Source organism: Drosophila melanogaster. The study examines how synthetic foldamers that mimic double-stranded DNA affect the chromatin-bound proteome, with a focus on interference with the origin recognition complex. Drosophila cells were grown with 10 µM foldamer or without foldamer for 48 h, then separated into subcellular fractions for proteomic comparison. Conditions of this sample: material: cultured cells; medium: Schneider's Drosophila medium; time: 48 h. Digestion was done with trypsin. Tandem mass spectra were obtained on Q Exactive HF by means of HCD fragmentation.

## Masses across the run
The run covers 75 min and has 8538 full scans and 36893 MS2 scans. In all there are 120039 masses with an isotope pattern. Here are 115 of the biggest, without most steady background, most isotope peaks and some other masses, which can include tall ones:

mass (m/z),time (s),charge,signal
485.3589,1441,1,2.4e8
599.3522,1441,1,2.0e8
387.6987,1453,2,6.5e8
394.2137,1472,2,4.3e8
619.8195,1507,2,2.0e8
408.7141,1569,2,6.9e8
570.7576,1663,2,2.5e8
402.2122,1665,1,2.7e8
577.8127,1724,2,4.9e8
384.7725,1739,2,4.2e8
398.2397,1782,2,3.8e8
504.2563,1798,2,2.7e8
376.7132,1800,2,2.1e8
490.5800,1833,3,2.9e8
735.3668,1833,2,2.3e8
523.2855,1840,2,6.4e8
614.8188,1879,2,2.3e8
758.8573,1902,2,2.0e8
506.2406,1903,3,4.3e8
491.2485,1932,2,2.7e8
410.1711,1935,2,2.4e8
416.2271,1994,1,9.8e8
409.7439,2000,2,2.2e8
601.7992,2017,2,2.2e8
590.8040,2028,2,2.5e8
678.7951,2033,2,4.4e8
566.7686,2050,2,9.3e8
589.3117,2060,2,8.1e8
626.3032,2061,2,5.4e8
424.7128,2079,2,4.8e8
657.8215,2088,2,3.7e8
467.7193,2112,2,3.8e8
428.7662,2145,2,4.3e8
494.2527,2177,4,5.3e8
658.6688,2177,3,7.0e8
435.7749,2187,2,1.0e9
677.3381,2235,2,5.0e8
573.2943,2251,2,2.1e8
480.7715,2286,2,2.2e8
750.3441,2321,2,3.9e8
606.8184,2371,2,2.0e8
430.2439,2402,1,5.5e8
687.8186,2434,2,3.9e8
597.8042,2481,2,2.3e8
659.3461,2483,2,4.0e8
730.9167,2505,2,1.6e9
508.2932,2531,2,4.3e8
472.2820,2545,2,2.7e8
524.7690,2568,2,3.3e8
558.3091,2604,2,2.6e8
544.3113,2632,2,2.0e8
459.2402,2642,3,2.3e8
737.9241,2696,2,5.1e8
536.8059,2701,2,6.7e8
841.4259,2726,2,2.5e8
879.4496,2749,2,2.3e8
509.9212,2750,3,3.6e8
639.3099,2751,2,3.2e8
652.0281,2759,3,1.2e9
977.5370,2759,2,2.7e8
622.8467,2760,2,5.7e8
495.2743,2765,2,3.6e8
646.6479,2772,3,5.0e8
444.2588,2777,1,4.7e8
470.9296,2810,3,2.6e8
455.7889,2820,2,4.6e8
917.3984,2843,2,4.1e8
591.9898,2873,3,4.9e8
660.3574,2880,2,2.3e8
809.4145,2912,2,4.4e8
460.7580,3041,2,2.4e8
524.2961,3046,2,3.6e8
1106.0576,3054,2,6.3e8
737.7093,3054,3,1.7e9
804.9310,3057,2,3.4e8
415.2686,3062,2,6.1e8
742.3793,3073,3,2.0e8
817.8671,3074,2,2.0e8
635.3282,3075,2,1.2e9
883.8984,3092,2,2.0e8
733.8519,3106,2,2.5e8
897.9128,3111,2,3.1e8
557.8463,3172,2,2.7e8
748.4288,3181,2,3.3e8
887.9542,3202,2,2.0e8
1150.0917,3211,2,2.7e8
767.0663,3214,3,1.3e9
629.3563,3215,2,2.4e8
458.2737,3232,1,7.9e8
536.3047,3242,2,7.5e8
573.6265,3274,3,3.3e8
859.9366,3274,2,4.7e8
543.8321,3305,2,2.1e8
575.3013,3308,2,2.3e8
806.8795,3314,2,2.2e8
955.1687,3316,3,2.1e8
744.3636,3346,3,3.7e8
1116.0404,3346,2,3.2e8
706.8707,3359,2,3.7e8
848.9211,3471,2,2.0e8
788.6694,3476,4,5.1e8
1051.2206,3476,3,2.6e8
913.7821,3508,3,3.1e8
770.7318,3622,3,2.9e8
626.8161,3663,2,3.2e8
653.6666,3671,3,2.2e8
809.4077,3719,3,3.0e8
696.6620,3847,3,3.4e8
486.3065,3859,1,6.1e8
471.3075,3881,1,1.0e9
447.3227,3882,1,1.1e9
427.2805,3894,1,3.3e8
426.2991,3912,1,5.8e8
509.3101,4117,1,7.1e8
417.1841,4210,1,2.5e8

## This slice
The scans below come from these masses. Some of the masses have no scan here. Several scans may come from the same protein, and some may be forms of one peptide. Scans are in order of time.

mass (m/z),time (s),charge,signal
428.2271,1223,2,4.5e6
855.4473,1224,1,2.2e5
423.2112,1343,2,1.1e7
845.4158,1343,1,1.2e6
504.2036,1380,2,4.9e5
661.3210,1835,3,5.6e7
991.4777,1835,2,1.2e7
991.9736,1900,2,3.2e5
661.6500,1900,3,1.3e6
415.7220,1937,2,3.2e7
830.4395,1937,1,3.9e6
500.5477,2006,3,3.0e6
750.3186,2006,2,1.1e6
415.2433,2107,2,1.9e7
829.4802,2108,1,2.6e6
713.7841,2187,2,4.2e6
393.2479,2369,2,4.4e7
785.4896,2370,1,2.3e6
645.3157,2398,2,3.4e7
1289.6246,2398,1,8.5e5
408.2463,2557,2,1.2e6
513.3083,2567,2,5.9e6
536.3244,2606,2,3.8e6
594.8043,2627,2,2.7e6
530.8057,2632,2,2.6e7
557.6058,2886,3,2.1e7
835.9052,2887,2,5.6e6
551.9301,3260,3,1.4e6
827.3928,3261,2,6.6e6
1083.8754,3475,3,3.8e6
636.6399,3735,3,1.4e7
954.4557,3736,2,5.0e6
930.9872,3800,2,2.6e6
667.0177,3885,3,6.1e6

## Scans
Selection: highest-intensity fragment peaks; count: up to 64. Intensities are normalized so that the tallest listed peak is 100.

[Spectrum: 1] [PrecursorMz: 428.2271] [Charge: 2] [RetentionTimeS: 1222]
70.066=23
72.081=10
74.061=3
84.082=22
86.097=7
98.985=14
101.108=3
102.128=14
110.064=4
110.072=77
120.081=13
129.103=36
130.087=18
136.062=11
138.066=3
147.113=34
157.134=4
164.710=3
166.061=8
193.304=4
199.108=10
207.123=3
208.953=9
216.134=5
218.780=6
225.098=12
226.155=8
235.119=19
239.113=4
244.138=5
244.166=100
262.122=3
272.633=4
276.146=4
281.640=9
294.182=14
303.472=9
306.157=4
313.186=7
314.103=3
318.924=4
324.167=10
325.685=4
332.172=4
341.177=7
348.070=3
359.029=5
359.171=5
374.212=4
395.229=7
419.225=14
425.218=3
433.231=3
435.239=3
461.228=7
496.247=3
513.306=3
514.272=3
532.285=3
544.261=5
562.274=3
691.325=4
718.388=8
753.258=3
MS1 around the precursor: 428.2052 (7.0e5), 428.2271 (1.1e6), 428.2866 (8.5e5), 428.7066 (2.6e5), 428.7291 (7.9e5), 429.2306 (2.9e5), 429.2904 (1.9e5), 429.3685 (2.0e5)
ID: HSVHTFK
Conf.: almost certain, 99%
Source protein: Activity-regulated cytoskeleton associated protein 1 (Arc1, Q7K1U0)
Peak assignments:
72.081: imm(V)
74.061: imm(T)
84.082: imm(K-NH3)
101.108: imm(K)
110.072: imm(H)
120.081: imm(F)
129.103: y1-H2O
130.087: y1-NH3
147.113: y1
225.098: b2
272.633: b5-H2O^2+
281.640: b5^2+
294.182: y2
306.157: b3-H2O
324.167: b3
395.229: y3
419.225: precursor-H2O^2+
425.218: SVHT internal
433.231: a4
461.228: b4
532.285: y4
544.261: b5-H2O
562.274: b5
718.388: y6

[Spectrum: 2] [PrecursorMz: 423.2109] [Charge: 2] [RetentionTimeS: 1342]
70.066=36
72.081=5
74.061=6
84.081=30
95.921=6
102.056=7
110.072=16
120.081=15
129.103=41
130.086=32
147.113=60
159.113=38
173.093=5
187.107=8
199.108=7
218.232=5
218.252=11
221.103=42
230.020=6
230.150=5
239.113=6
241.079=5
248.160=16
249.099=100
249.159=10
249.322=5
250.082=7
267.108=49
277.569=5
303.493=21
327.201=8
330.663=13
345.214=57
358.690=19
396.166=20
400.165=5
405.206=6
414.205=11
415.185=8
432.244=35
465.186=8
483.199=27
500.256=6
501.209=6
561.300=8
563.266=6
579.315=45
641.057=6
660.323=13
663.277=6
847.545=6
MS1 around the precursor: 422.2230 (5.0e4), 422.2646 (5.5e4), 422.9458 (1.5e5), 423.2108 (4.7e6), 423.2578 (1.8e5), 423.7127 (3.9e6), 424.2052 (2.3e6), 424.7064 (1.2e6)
ID: EHFSPTK
Conf.: almost certain, 99%
Source protein: Activity-regulated cytoskeleton associated protein 1 (Arc1, Q7K1U0)
Peak assignments:
70.066: imm(P)
74.061: imm(T)
84.081: imm(K-NH3)
102.056: a1
110.072: imm(H)
120.081: imm(F)
129.103: y1-H2O
130.086: y1-NH3
147.113: y1
199.108: PT internal
230.150: y2-H2O
239.113: a2
248.160: y2
249.099: b2-H2O
267.108: b2
327.201: y3-H2O
345.214: y3
358.690: y6^2+
396.166: b3-H2O
414.205: precursor-H2O^2+
432.244: y4
483.199: b4-H2O
501.209: b4
561.300: y5-H2O
579.315: y5

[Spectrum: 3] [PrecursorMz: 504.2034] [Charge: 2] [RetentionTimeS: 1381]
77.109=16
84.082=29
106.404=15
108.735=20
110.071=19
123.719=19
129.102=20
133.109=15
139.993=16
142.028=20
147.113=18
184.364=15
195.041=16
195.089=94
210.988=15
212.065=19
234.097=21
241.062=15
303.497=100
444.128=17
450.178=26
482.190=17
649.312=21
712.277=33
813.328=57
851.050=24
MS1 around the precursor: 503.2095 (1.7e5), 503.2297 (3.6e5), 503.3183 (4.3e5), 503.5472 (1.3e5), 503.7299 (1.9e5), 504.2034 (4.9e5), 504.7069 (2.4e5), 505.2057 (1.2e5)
ID: GHTFDNC[+58.0055]R
Conf.: highly likely, 90%
Source protein: Activity-regulated cytoskeleton associated protein 1 (Arc1, Q7K1U0)
Peak assignments:
110.071: imm(H)
195.089: b2
450.178: y3
712.277: y5
813.328: y6

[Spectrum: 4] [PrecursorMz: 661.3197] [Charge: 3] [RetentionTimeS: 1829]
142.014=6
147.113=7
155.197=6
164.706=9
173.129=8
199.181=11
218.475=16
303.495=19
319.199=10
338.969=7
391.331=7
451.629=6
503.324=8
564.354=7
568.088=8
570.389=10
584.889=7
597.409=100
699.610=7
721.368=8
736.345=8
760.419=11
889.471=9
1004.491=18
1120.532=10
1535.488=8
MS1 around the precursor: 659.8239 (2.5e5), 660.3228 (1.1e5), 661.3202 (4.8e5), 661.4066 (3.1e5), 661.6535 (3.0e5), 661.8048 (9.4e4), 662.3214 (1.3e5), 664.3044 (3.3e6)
ID: IIEHNNQEDEEQLATAK
Conf.: highly likely, 90%
Source protein: Activity-regulated cytoskeleton associated protein 1 (Arc1, Q7K1U0)
Peak assignments:
147.113: y1
199.181: a2
319.199: y3
503.324: y5
721.368: b6
736.345: y13-H2O^2+
760.419: y7
889.471: y8
1004.491: y9

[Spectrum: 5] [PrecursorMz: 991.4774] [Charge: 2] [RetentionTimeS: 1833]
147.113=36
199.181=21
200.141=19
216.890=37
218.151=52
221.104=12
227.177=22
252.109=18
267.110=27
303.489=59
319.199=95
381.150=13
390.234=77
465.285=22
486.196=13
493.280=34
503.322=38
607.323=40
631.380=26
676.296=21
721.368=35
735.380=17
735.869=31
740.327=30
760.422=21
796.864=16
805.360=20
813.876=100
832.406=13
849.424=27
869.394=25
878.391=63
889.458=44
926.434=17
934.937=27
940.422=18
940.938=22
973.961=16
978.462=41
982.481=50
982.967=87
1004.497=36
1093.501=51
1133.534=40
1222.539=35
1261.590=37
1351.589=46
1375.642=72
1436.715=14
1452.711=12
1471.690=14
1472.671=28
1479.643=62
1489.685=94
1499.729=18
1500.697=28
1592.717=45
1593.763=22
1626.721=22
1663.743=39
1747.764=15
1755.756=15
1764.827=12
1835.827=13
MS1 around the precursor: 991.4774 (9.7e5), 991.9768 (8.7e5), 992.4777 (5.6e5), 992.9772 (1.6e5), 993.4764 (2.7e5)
Same neutral mass as scan 4, in a different charge state and at about the same time. The peaks in common include scan 4's b6, y1, y3, y5, y7, y8 and y9.
ID: IIEHNNQEDEEQLATAK
Conf.: almost certain, 99%
Source protein: Activity-regulated cytoskeleton associated protein 1 (Arc1, Q7K1U0)
Peak assignments:
147.113: y1
199.181: a2
200.141: y2-H2O
218.151: y2
227.177: b2
252.109: HN internal
267.110: EH internal
319.199: y3
381.150: EHN internal
390.234: y4
465.285: a4
486.196: NNQE internal
493.280: b4
503.322: y5
607.323: b5
631.380: y6
676.296: b11^2+
721.368: b6
740.327: b12^2+
760.422: y7
796.864: b13^2+
805.360: y14-NH3^2+
813.876: y14^2+
832.406: b7-NH3
849.424: b7
869.394: y15-H2O^2+
878.391: y15^2+
889.458: y8
926.434: y16-NH3^2+
934.937: y16^2+
978.462: b8
982.481: precursor-H2O^2+
982.967: precursor-NH3^2+
1004.497: y9
1093.501: b9
1133.534: y10
1222.539: b10
1261.590: y11
1351.589: b11
1375.642: y12
1471.690: y13-H2O
1472.671: y13-NH3
1479.643: b12
1489.685: y13
1592.717: b13
1626.721: y14
1663.743: b14
1747.764: b15-NH3
1755.756: y15
1764.827: b15
1835.827: b16

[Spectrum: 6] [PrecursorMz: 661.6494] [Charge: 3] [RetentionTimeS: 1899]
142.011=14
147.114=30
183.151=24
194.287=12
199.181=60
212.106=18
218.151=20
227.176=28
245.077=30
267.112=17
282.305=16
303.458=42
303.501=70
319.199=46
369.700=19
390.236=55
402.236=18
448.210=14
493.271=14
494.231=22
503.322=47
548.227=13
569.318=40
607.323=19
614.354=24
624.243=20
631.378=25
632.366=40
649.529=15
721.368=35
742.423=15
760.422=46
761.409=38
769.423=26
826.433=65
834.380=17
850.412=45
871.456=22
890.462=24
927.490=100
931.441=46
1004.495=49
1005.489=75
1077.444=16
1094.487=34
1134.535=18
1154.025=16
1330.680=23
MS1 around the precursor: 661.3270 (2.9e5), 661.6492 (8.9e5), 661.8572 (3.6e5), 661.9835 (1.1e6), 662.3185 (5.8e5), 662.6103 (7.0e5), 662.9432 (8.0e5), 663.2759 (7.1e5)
Against scan 5, the neutral mass is about 0.99 Da heavier. Recurring here: scan 5's y1, y2, y3, y4, y5, y6, y7 and y9. Shifted by that mass: that scan's b7 to 850.412, b9 to 1094.487.
ID: IIEHNNQ[+0.9840]EDEEQLATAK
Conf.: highly likely, 95%
Source protein: Activity-regulated cytoskeleton associated protein 1 (Arc1, Q7K1U0)
Peak assignments:
147.114: y1
199.181: a2
218.151: y2
227.176: b2
245.077: ED internal
267.112: EH internal
319.199: y3
390.236: y4
494.231: y9-NH3^2+
503.322: y5
607.323: b5
614.354: y6-NH3
631.378: y6
721.368: b6
742.423: y7-H2O
760.422: y7
850.412: b7
871.456: y8-H2O
1004.495: y9
1077.444: b9-NH3
1094.487: b9

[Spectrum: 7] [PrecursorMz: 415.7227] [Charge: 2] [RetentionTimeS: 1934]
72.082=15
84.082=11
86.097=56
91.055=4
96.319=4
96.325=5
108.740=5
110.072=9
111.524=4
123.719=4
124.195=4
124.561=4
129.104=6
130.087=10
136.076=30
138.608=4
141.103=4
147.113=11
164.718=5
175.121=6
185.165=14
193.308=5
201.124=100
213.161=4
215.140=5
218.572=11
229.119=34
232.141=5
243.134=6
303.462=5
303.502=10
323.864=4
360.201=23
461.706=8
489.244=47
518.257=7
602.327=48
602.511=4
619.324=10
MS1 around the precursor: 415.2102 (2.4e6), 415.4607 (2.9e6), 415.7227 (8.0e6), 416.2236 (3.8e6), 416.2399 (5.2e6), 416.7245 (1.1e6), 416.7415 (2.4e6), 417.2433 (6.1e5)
ID: DLLEQGR
Conf.: almost certain, 98%
Source protein: Activity-regulated cytoskeleton associated protein 1 (Arc1, Q7K1U0)
Peak assignments:
86.097: imm(L/I)
175.121: y1
201.124: a2
215.140: LE-CO internal
229.119: b2
232.141: y2
243.134: LE internal
360.201: y3
489.244: y4
602.327: y5

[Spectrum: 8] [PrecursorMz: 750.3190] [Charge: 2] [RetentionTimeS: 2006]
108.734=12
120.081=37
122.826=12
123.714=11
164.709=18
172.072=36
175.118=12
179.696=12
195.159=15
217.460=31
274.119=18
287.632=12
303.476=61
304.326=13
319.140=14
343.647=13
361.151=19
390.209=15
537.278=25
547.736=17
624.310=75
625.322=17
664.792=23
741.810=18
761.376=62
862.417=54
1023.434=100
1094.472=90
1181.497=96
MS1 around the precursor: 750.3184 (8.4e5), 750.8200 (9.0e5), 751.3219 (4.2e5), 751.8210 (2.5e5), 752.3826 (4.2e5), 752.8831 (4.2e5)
ID: GNFSAC[+58.0055]THSFGGTR
Conf.: highly likely, 90%
Source protein: Activity-regulated cytoskeleton associated protein 1 (Arc1, Q7K1U0)
Peak assignments:
120.081: imm(F)
172.072: b2
175.118: y1
319.140: b3
390.209: y4
537.278: y5
547.736: y10^2+
624.310: y6
664.792: y12^2+
741.810: precursor-NH3^2+
761.376: y7
862.417: y8
1023.434: y9
1094.472: y10
1181.497: y11

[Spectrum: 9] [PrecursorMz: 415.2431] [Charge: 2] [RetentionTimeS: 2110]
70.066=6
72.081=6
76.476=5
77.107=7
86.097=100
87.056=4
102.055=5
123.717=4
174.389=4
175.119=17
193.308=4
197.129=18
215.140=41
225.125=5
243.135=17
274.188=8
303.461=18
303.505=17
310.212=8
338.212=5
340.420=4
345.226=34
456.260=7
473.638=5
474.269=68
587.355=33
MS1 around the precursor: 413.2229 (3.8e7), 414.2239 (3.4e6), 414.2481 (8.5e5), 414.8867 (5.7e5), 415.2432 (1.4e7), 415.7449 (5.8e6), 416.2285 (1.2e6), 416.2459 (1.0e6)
ID: ELIEAVR
Conf.: almost certain, 99%
Source protein: Activity-regulated cytoskeleton associated protein 1 (Arc1, Q7K1U0)
Peak assignments:
72.081: imm(V)
86.097: imm(L/I)
102.055: a1
175.119: y1
215.140: a2
225.125: b2-H2O
243.135: b2
274.188: y2
338.212: b3-H2O
345.226: y3
456.260: y4-H2O
474.269: y4
587.355: y5

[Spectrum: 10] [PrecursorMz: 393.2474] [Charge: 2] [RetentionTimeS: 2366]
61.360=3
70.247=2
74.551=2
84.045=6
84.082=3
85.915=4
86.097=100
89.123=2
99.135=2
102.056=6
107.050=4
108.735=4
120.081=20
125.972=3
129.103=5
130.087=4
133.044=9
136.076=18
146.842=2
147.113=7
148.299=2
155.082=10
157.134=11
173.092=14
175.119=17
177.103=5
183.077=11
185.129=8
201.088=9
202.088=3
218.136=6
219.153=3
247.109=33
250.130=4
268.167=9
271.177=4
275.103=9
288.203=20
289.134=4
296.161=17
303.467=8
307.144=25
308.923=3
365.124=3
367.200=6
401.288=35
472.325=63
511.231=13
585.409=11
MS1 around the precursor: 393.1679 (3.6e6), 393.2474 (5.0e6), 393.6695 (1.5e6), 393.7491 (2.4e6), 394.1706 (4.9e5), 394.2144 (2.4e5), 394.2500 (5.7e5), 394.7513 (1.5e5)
ID: EAIALIR
Conf.: almost certain, 99%
Source protein: Activity-regulated cytoskeleton associated protein 1 (Arc1, Q7K1U0) (or a close relative)
Peak assignments:
84.045: imm(E-H2O)
86.097: imm(L/I)
102.056: a1
157.134: AI-CO internal
173.092: a2
175.119: y1
183.077: b2-H2O
185.129: AI internal
201.088: b2
271.177: y2-NH3
288.203: y2
296.161: b3-H2O
367.200: b4-H2O
401.288: y3
472.325: y4
585.409: y5

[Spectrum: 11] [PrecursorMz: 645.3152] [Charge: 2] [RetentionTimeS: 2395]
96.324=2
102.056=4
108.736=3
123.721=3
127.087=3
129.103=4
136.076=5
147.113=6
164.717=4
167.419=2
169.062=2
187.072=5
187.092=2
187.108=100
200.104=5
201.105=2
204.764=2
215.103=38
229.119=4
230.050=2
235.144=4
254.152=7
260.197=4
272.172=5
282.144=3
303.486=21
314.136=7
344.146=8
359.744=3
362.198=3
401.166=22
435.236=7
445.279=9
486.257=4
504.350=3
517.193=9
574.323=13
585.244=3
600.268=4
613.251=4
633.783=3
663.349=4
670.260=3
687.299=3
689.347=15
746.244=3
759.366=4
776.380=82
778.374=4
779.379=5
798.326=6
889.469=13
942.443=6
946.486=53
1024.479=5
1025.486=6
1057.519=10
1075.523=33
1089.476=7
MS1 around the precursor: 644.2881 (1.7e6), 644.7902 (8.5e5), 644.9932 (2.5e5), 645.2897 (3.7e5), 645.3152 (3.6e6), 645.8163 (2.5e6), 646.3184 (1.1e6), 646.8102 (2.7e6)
ID: DVEGISDENALK
Conf.: almost certain, 99%
Source protein: Activity-regulated cytoskeleton associated protein 1 (Arc1, Q7K1U0)
Peak assignments:
102.056: imm(E)
129.103: y1-H2O
147.113: y1
169.062: EG-H2O internal
187.072: EG internal
187.108: a2
215.103: b2
229.119: VE internal
260.197: y2
344.146: b3
401.166: b4
445.279: y4
574.323: y5
689.347: y6
776.380: y7
889.469: y8
946.486: y9
1057.519: y10-H2O
1075.523: y10

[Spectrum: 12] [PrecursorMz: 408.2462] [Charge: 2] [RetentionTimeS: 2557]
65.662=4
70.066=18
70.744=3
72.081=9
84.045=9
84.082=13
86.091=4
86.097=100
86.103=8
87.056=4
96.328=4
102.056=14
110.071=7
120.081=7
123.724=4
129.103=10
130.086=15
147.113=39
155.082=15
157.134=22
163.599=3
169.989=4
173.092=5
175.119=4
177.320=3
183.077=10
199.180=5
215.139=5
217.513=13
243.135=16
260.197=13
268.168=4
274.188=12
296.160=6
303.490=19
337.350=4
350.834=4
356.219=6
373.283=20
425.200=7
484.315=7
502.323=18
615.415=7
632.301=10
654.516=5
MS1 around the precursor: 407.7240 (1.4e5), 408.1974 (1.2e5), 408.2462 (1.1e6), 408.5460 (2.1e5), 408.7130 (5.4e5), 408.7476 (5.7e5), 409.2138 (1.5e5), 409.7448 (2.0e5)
ID: unassigned

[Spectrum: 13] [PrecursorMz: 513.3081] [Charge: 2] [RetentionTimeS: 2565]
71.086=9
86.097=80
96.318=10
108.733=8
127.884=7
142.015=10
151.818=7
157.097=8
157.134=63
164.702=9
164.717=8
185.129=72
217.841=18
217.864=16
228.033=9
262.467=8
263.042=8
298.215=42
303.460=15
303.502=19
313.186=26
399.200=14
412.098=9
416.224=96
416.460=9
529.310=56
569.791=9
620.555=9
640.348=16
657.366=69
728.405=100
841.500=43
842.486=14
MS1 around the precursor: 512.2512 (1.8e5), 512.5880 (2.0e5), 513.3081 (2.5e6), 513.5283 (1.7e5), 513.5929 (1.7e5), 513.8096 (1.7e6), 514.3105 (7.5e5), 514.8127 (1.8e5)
ID: ALLAQLPSGR
Conf.: almost certain, 99%
Source protein: Activity-regulated cytoskeleton associated protein 1 (Arc1, Q7K1U0)
Peak assignments:
86.097: imm(L/I)
157.134: a2
185.129: b2
298.215: b3
313.186: LAQ internal
399.200: y4-NH3
416.224: y4
529.310: y5
640.348: y6-NH3
657.366: y6
728.405: y7
841.500: y8

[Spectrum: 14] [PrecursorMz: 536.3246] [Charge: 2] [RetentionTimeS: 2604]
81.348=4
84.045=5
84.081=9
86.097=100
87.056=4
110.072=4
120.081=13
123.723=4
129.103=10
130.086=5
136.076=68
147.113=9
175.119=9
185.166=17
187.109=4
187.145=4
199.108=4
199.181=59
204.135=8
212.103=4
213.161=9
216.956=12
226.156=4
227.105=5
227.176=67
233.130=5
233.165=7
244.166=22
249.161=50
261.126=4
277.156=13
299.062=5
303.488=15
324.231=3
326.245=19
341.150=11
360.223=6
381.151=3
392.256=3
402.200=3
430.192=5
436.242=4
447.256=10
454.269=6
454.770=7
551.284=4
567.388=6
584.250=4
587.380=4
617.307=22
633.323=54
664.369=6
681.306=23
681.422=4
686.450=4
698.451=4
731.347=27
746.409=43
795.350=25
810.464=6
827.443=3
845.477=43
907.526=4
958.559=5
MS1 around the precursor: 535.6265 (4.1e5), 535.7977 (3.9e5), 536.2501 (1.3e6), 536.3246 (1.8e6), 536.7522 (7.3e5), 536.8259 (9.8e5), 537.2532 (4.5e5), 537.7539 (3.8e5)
ID: LLVIGESGVGK
Conf.: almost certain, 99%
Source protein: Rab-related protein 4 (Rab18, O18337)
Peak assignments:
84.045: imm(E-H2O)
84.081: imm(K-NH3)
86.097: imm(L/I)
129.103: y1-H2O
130.086: y1-NH3
147.113: y1
185.166: LV-CO internal
187.109: y2-NH3
199.181: a2
204.135: y2
213.161: LV internal
227.176: b2
326.245: b3
360.223: y4
447.256: y5
633.323: y7
746.409: y8
845.477: y9
907.526: b10-H2O
958.559: y10

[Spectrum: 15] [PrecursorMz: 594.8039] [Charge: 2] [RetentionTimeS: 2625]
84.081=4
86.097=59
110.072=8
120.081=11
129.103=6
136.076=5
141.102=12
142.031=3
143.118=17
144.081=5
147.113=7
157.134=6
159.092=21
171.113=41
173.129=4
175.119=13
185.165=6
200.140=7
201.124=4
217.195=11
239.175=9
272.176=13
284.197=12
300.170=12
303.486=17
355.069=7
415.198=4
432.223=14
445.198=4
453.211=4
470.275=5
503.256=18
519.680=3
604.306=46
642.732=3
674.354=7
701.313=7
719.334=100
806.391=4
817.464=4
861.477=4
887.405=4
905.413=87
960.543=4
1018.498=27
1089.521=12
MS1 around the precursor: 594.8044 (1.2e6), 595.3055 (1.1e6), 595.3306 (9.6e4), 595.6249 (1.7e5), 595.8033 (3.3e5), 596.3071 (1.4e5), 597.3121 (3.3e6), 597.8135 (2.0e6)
ID: VALWDTAGAER
Conf.: almost certain, 99%
Source protein: Rab-related protein 4 (Rab18, O18337)
Peak assignments:
86.097: imm(L/I)
143.118: a2
159.092: imm(W)
171.113: b2
175.119: y1
272.176: LW-CO internal
284.197: b3
300.170: LW internal
415.198: y4-NH3
432.223: y4
453.211: y8^2+
470.275: b4
503.256: y5
604.306: y6
719.334: y7
887.405: y8-H2O
905.413: y8
1018.498: y9
1089.521: y10

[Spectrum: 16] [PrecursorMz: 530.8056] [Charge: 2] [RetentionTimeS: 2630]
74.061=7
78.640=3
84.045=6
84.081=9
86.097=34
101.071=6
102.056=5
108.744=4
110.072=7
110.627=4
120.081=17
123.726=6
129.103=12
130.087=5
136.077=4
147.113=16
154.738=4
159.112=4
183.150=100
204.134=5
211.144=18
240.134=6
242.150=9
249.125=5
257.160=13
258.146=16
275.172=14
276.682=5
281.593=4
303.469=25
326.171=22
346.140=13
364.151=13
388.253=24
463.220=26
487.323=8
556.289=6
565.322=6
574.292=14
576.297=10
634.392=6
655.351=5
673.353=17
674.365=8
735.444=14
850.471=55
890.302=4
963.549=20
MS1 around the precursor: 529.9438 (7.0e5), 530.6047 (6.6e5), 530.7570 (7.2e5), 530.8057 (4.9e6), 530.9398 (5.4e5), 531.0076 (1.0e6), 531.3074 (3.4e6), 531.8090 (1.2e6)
ID: PIDTFVIQK
Conf.: almost certain, 99%
Source protein: Activity-regulated cytoskeleton associated protein 1 (Arc1, Q7K1U0)
Peak assignments:
74.061: imm(T)
84.045: imm(Q-NH3)
84.081: imm(K-NH3)
86.097: imm(L/I)
101.071: imm(Q)
120.081: imm(F)
129.103: y1-H2O
130.087: y1-NH3
147.113: y1
183.150: a2
211.144: b2
242.150: IQ internal
249.125: TF internal
257.160: y2-H2O
258.146: y2-NH3
275.172: y2
326.171: b3
346.140: DTF-H2O internal
364.151: DTF internal
388.253: y3
463.220: DTFV internal
487.323: y4
574.292: b5
634.392: y5
655.351: b6-H2O
673.353: b6
735.444: y6
850.471: y7
963.549: y8

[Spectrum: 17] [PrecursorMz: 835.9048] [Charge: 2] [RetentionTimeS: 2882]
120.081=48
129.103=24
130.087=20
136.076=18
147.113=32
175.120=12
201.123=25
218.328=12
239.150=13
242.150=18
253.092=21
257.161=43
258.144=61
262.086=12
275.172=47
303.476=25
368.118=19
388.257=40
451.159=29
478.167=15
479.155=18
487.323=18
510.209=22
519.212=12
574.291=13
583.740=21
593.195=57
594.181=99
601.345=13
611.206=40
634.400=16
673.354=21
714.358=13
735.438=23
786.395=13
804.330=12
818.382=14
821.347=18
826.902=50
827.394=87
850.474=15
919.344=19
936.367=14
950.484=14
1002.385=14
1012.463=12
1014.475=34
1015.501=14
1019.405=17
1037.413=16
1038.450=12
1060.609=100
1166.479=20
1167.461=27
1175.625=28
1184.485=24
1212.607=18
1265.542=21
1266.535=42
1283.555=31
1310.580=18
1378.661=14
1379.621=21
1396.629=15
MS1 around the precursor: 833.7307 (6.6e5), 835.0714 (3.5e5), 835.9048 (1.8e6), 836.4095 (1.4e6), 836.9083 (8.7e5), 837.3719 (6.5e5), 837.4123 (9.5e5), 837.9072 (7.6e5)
Compared with scan 16, the neutral mass is about 610.20 Da heavier. The peaks in common include scan 16's y1, y2, y3, y4, y5, y6 and y7. Shifted by that mass: that scan's b2 to 821.347 (b7 here), b3 to 936.367 (b8 here), b5 to 1184.485 (b10 here), b6 to 1283.555 (b11 here).
ID: QDDHDPIDTFVIQK
Conf.: almost certain, 99%
Source protein: Activity-regulated cytoskeleton associated protein 1 (Arc1, Q7K1U0)
Peak assignments:
120.081: imm(F)
129.103: y1-H2O
130.087: y1-NH3
147.113: y1
242.150: IQ internal
253.092: DH internal
257.161: y2-H2O
258.144: y2-NH3
275.172: y2
368.118: DDH internal
388.257: y3
478.167: b4-H2O
479.155: b4-NH3
487.323: y4
510.209: b9-H2O^2+
519.212: b9^2+
574.291: PIDTF internal
583.740: b10-H2O^2+
593.195: b5-H2O
594.181: b5-NH3
611.206: b5
634.400: y5
673.354: PIDTFV internal
714.358: y12^2+
735.438: y6
804.330: b7-NH3
821.347: b7
826.902: precursor-H2O^2+
827.394: precursor-NH3^2+
850.474: y7
919.344: b8-NH3
936.367: b8
1019.405: b9-H2O
1037.413: b9
1060.609: y9
1166.479: b10-H2O
1167.461: b10-NH3
1175.625: y10
1184.485: b10
1265.542: b11-H2O
1266.535: b11-NH3
1283.555: b11
1379.621: b12-NH3
1396.629: b12

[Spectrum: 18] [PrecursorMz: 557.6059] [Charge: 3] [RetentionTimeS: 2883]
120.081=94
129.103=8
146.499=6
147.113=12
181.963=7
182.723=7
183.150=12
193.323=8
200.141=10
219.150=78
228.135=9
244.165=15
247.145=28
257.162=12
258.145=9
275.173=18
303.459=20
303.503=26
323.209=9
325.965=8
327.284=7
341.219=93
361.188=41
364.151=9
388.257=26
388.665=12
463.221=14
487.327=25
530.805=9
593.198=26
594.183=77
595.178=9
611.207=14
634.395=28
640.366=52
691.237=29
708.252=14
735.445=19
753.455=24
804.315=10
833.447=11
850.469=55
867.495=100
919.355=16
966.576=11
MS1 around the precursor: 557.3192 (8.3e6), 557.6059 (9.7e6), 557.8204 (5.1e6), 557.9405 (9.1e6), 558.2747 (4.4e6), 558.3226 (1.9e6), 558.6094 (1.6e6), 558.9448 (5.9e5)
Same neutral mass as scan 17, at another charge and at about the same time. Recurring here: scan 17's b5, y1, y2, y3, y4, y5, y6 and y7.
ID: QDDHDPIDTFVIQK
Conf.: almost certain, 99%
Source protein: Activity-regulated cytoskeleton associated protein 1 (Arc1, Q7K1U0)
Peak assignments:
120.081: imm(F)
129.103: y1-H2O
147.113: y1
244.165: y4^2+
257.162: y2-H2O
258.145: y2-NH3
275.173: y2
364.151: DTF internal
388.257: y3
463.221: DTFV internal
487.327: y4
530.805: y9^2+
593.198: b5-H2O
594.183: b5-NH3
611.207: b5
634.395: y5
691.237: b6-NH3
708.252: b6
735.445: y6
804.315: b7-NH3
833.447: y7-NH3
850.469: y7
919.355: b8-NH3
Further peaks fit a co-eluting peptide: FVNLGIEPPK/2 at m/z 557.32, with b2 247.145, y3 341.219, b3 361.188, y6 640.366, y7 753.455, y8 867.495

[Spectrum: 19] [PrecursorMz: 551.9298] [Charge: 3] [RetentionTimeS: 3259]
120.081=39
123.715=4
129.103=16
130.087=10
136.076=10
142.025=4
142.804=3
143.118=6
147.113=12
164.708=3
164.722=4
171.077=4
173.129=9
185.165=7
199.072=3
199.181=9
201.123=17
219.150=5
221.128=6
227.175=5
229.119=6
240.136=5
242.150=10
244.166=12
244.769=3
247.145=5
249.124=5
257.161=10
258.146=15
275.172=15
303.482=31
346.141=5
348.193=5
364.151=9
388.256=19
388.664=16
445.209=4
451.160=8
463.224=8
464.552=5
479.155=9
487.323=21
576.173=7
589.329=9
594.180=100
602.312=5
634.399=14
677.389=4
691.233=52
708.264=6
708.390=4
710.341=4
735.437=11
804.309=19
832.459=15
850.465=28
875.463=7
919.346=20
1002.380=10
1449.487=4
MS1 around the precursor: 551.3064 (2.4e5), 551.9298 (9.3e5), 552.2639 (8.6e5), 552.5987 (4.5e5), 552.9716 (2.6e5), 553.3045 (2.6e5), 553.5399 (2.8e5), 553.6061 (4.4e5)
Compared with scan 17, the neutral mass is about 17.03 Da lighter. Recurring here: scan 17's y1, y2, y3, y4, y5, y6 and y7. Shifted by that mass: scan 17's b5 to 594.180, b8 to 919.346.
ID: [-17.0265]-QDDHDPIDTFVIQK
Conf.: almost certain, 99%
Source protein: Activity-regulated cytoskeleton associated protein 1 (Arc1, Q7K1U0)
Peak assignments:
120.081: imm(F)
129.103: y1-H2O
130.087: y1-NH3
147.113: y1
199.072: a2
201.123: ID-CO internal
219.150: FV-CO internal
221.128: TF-CO internal
229.119: ID internal
242.150: IQ internal
244.166: y4^2+
247.145: FV internal
249.124: TF internal
257.161: y2-H2O
258.146: y2-NH3
275.172: y2
346.141: DTF-H2O internal
348.193: TFV internal
364.151: DTF internal
388.256: y3
451.160: a4
479.155: b4
487.323: y4
576.173: b5-H2O
594.180: b5
634.399: y5
691.233: b6
735.437: y6
832.459: y7-H2O
850.465: y7
919.346: b8
1002.380: b9-H2O

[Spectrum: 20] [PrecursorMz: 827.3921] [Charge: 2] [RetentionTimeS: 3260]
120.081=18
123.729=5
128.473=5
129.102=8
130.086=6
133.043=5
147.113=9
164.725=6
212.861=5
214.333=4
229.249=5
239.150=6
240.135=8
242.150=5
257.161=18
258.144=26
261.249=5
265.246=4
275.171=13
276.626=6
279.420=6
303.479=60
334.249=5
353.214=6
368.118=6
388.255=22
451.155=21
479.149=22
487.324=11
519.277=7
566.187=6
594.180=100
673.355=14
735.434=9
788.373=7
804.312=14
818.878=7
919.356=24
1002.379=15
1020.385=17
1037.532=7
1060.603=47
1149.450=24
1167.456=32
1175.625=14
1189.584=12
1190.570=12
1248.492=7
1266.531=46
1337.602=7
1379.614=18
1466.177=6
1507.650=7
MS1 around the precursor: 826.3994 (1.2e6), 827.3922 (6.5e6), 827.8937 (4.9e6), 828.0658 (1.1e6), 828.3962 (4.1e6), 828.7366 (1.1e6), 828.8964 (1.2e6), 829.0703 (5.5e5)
The same neutral mass as scan 19, in a different charge state and at about the same time. Shared peaks include scan 19's b4, b5, b8, y1, y2, y3, y4 and y6.
ID: [-17.0265]-QDDHDPIDTFVIQK
Conf.: almost certain, 99%
Source protein: Activity-regulated cytoskeleton associated protein 1 (Arc1, Q7K1U0)
Peak assignments:
120.081: imm(F)
129.102: y1-H2O
130.086: y1-NH3
147.113: y1
242.150: IQ internal
257.161: y2-H2O
258.144: y2-NH3
275.171: y2
368.118: DDH internal
388.255: y3
451.155: a4
479.149: b4
487.324: y4
566.187: a5
594.180: b5
673.355: PIDTFV internal
735.434: y6
804.312: b7
818.878: precursor-NH3^2+
919.356: b8
1002.379: b9-H2O
1020.385: b9
1060.603: y9
1149.450: b10-H2O
1167.456: b10
1175.625: y10
1248.492: b11-H2O
1266.531: b11
1379.614: b12
1507.650: b13

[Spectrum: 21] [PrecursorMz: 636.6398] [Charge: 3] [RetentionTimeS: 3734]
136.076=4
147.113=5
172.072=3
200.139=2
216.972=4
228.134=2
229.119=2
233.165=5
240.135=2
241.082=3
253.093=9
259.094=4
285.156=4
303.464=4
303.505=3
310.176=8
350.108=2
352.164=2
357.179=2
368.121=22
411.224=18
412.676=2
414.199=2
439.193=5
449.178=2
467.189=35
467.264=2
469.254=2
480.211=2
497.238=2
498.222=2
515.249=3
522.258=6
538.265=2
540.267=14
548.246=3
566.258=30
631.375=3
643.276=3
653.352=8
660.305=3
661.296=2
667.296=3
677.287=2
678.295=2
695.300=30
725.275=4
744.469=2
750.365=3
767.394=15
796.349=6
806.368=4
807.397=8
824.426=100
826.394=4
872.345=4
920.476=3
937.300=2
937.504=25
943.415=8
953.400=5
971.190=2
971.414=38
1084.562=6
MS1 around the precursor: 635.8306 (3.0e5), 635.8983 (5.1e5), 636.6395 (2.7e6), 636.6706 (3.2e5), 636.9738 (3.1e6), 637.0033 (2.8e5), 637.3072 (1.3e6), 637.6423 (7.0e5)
ID: DHDVVEEFIGNIETYK
Conf.: almost certain, 99%
Source protein: Activity-regulated cytoskeleton associated protein 1 (Arc1, Q7K1U0)
Peak assignments:
136.076: imm(Y)
147.113: y1
172.072: GN internal
200.139: NI-CO internal
228.134: NI internal
229.119: VE internal
241.082: EE-H2O internal
253.093: b2
259.094: EE internal
285.156: IGN internal
310.176: y2
350.108: b3-H2O
352.164: HDV internal
357.179: NIE internal
368.121: b3
411.224: y3
412.676: b7^2+
414.199: GNIE internal
439.193: a4
449.178: b4-H2O
467.189: b4
469.254: y8^2+
522.258: y4-H2O
538.265: a5
540.267: y4
548.246: b5-H2O
566.258: b5
653.352: y5
677.287: b6-H2O
695.300: b6
750.365: y6-NH3
767.394: y6
807.397: y7-NH3
920.476: y8-NH3
937.504: y8
943.415: a8
953.400: b8-H2O
971.414: b8
1084.562: y9

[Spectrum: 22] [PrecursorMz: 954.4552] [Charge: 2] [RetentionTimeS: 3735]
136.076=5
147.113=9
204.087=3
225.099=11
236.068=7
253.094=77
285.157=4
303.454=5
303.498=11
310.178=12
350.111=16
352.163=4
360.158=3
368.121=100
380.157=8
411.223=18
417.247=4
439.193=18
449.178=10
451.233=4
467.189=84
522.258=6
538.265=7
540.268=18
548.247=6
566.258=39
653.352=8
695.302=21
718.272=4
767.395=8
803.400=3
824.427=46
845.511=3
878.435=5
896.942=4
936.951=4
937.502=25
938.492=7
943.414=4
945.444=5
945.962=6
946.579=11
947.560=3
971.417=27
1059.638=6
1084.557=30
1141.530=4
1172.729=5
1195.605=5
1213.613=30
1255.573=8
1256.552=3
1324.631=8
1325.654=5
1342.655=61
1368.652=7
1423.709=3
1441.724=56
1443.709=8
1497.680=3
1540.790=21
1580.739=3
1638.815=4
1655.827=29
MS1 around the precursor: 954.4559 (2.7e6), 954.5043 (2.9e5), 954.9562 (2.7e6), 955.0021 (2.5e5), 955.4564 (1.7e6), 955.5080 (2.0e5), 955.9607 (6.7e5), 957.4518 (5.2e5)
The same neutral mass as scan 21, in a different charge state and at about the same time. Shared peaks include that scan's b8, y1, y2, y3, y4, y5, y6 and y8.
ID: DHDVVEEFIGNIETYK
Conf.: almost certain, 99%
Source protein: Activity-regulated cytoskeleton associated protein 1 (Arc1, Q7K1U0)
Peak assignments:
136.076: imm(Y)
147.113: y1
225.099: a2
253.094: b2
285.157: IGN internal
310.178: y2
350.111: b3-H2O
352.163: HDV internal
368.121: b3
411.223: y3
439.193: a4
449.178: b4-H2O
451.233: HDVV internal
467.189: b4
522.258: y4-H2O
538.265: a5
540.268: y4
548.247: b5-H2O
566.258: b5
653.352: y5
695.302: b6
767.395: y6
896.942: y15^2+
937.502: y8
943.414: a8
945.444: precursor-H2O^2+
971.417: b8
1195.605: y10-H2O
1213.613: y10
1255.573: b11
1342.655: y11
1368.652: b12
1423.709: y12-H2O
1441.724: y12
1497.680: b13
1540.790: y13
1580.739: b14-H2O
1655.827: y14
Further peaks fit a co-eluting peptide: EFTDNELITTLTIGNVK/2 at m/z 954.50, with y4 417.247, y8 845.511, y10 1059.638, y11 1172.729

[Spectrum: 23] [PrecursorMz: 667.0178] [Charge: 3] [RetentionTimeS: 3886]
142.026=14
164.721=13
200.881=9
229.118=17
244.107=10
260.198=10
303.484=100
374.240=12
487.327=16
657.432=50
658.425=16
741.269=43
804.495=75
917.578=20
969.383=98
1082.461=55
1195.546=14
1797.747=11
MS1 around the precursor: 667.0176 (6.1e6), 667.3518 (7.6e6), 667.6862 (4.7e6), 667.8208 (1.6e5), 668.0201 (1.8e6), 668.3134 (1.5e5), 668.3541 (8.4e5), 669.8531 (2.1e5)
ID: HDEETELDLLFGLLNIK
Conf.: almost certain, 99%
Source protein: Activity-regulated cytoskeleton associated protein 1 (Arc1, Q7K1U0)
Peak assignments:
229.118: LD internal
260.198: y2
374.240: y3
487.327: y4
657.432: y6
741.269: b6
804.495: y7
917.578: y8
969.383: b8
1082.461: b9
1195.546: b10

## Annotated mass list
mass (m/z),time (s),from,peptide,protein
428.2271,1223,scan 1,HSVHTFK,Arc1
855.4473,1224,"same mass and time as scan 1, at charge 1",HSVHTFK,Arc1
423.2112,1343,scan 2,EHFSPTK,Arc1
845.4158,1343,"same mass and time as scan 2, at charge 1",EHFSPTK,Arc1
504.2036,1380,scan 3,GHTFDNC[+58.0055]R,Arc1
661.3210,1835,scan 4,IIEHNNQEDEEQLATAK,Arc1
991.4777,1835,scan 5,IIEHNNQEDEEQLATAK,Arc1
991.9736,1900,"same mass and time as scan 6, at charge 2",IIEHNNQ[+0.9840]EDEEQLATAK,Arc1
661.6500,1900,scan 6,IIEHNNQ[+0.9840]EDEEQLATAK,Arc1
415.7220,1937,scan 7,DLLEQGR,Arc1
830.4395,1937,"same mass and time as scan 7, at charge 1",DLLEQGR,Arc1
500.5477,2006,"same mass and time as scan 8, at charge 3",GNFSAC[+58.0055]THSFGGTR,Arc1
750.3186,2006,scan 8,GNFSAC[+58.0055]THSFGGTR,Arc1
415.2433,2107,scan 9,ELIEAVR,Arc1
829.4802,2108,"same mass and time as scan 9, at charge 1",ELIEAVR,Arc1
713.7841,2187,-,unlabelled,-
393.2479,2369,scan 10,EAIALIR,Arc1 (or a close relative)
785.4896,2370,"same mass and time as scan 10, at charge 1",EAIALIR,Arc1 (or a close relative)
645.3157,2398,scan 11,DVEGISDENALK,Arc1
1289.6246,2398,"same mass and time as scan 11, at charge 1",DVEGISDENALK,Arc1
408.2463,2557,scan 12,unlabelled,-
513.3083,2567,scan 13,ALLAQLPSGR,Arc1
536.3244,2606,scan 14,LLVIGESGVGK,Rab18
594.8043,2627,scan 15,VALWDTAGAER,Rab18
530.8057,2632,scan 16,PIDTFVIQK,Arc1
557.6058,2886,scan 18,QDDHDPIDTFVIQK,Arc1
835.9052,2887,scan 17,QDDHDPIDTFVIQK,Arc1
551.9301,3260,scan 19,[-17.0265]-QDDHDPIDTFVIQK,Arc1
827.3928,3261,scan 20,[-17.0265]-QDDHDPIDTFVIQK,Arc1
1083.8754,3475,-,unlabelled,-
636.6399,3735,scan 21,DHDVVEEFIGNIETYK,Arc1
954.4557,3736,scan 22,DHDVVEEFIGNIETYK,Arc1
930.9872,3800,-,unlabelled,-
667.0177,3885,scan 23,HDEETELDLLFGLLNIK,Arc1

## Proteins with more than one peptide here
- Scans 1, 2, 3, 4, 5, 6, 7, 8, 9, 10, 11, 13, 16, 17, 18, 19, 20, 21, 22 and 23: 14 peptides of Activity-regulated cytoskeleton associated protein 1 (Arc1, Q7K1U0). These scans cover residues 14-20, 43-84, 110-123, 137-150, 152-178, 186-216 and 234-241 of its 254 residues. 1 of the peptides could also come from a close relative.
- Scans 14 and 15: 2 peptides of Rab-related protein 4 (Rab18, O18337). These scans cover residues 8-18 and 56-66 of its 197 residues.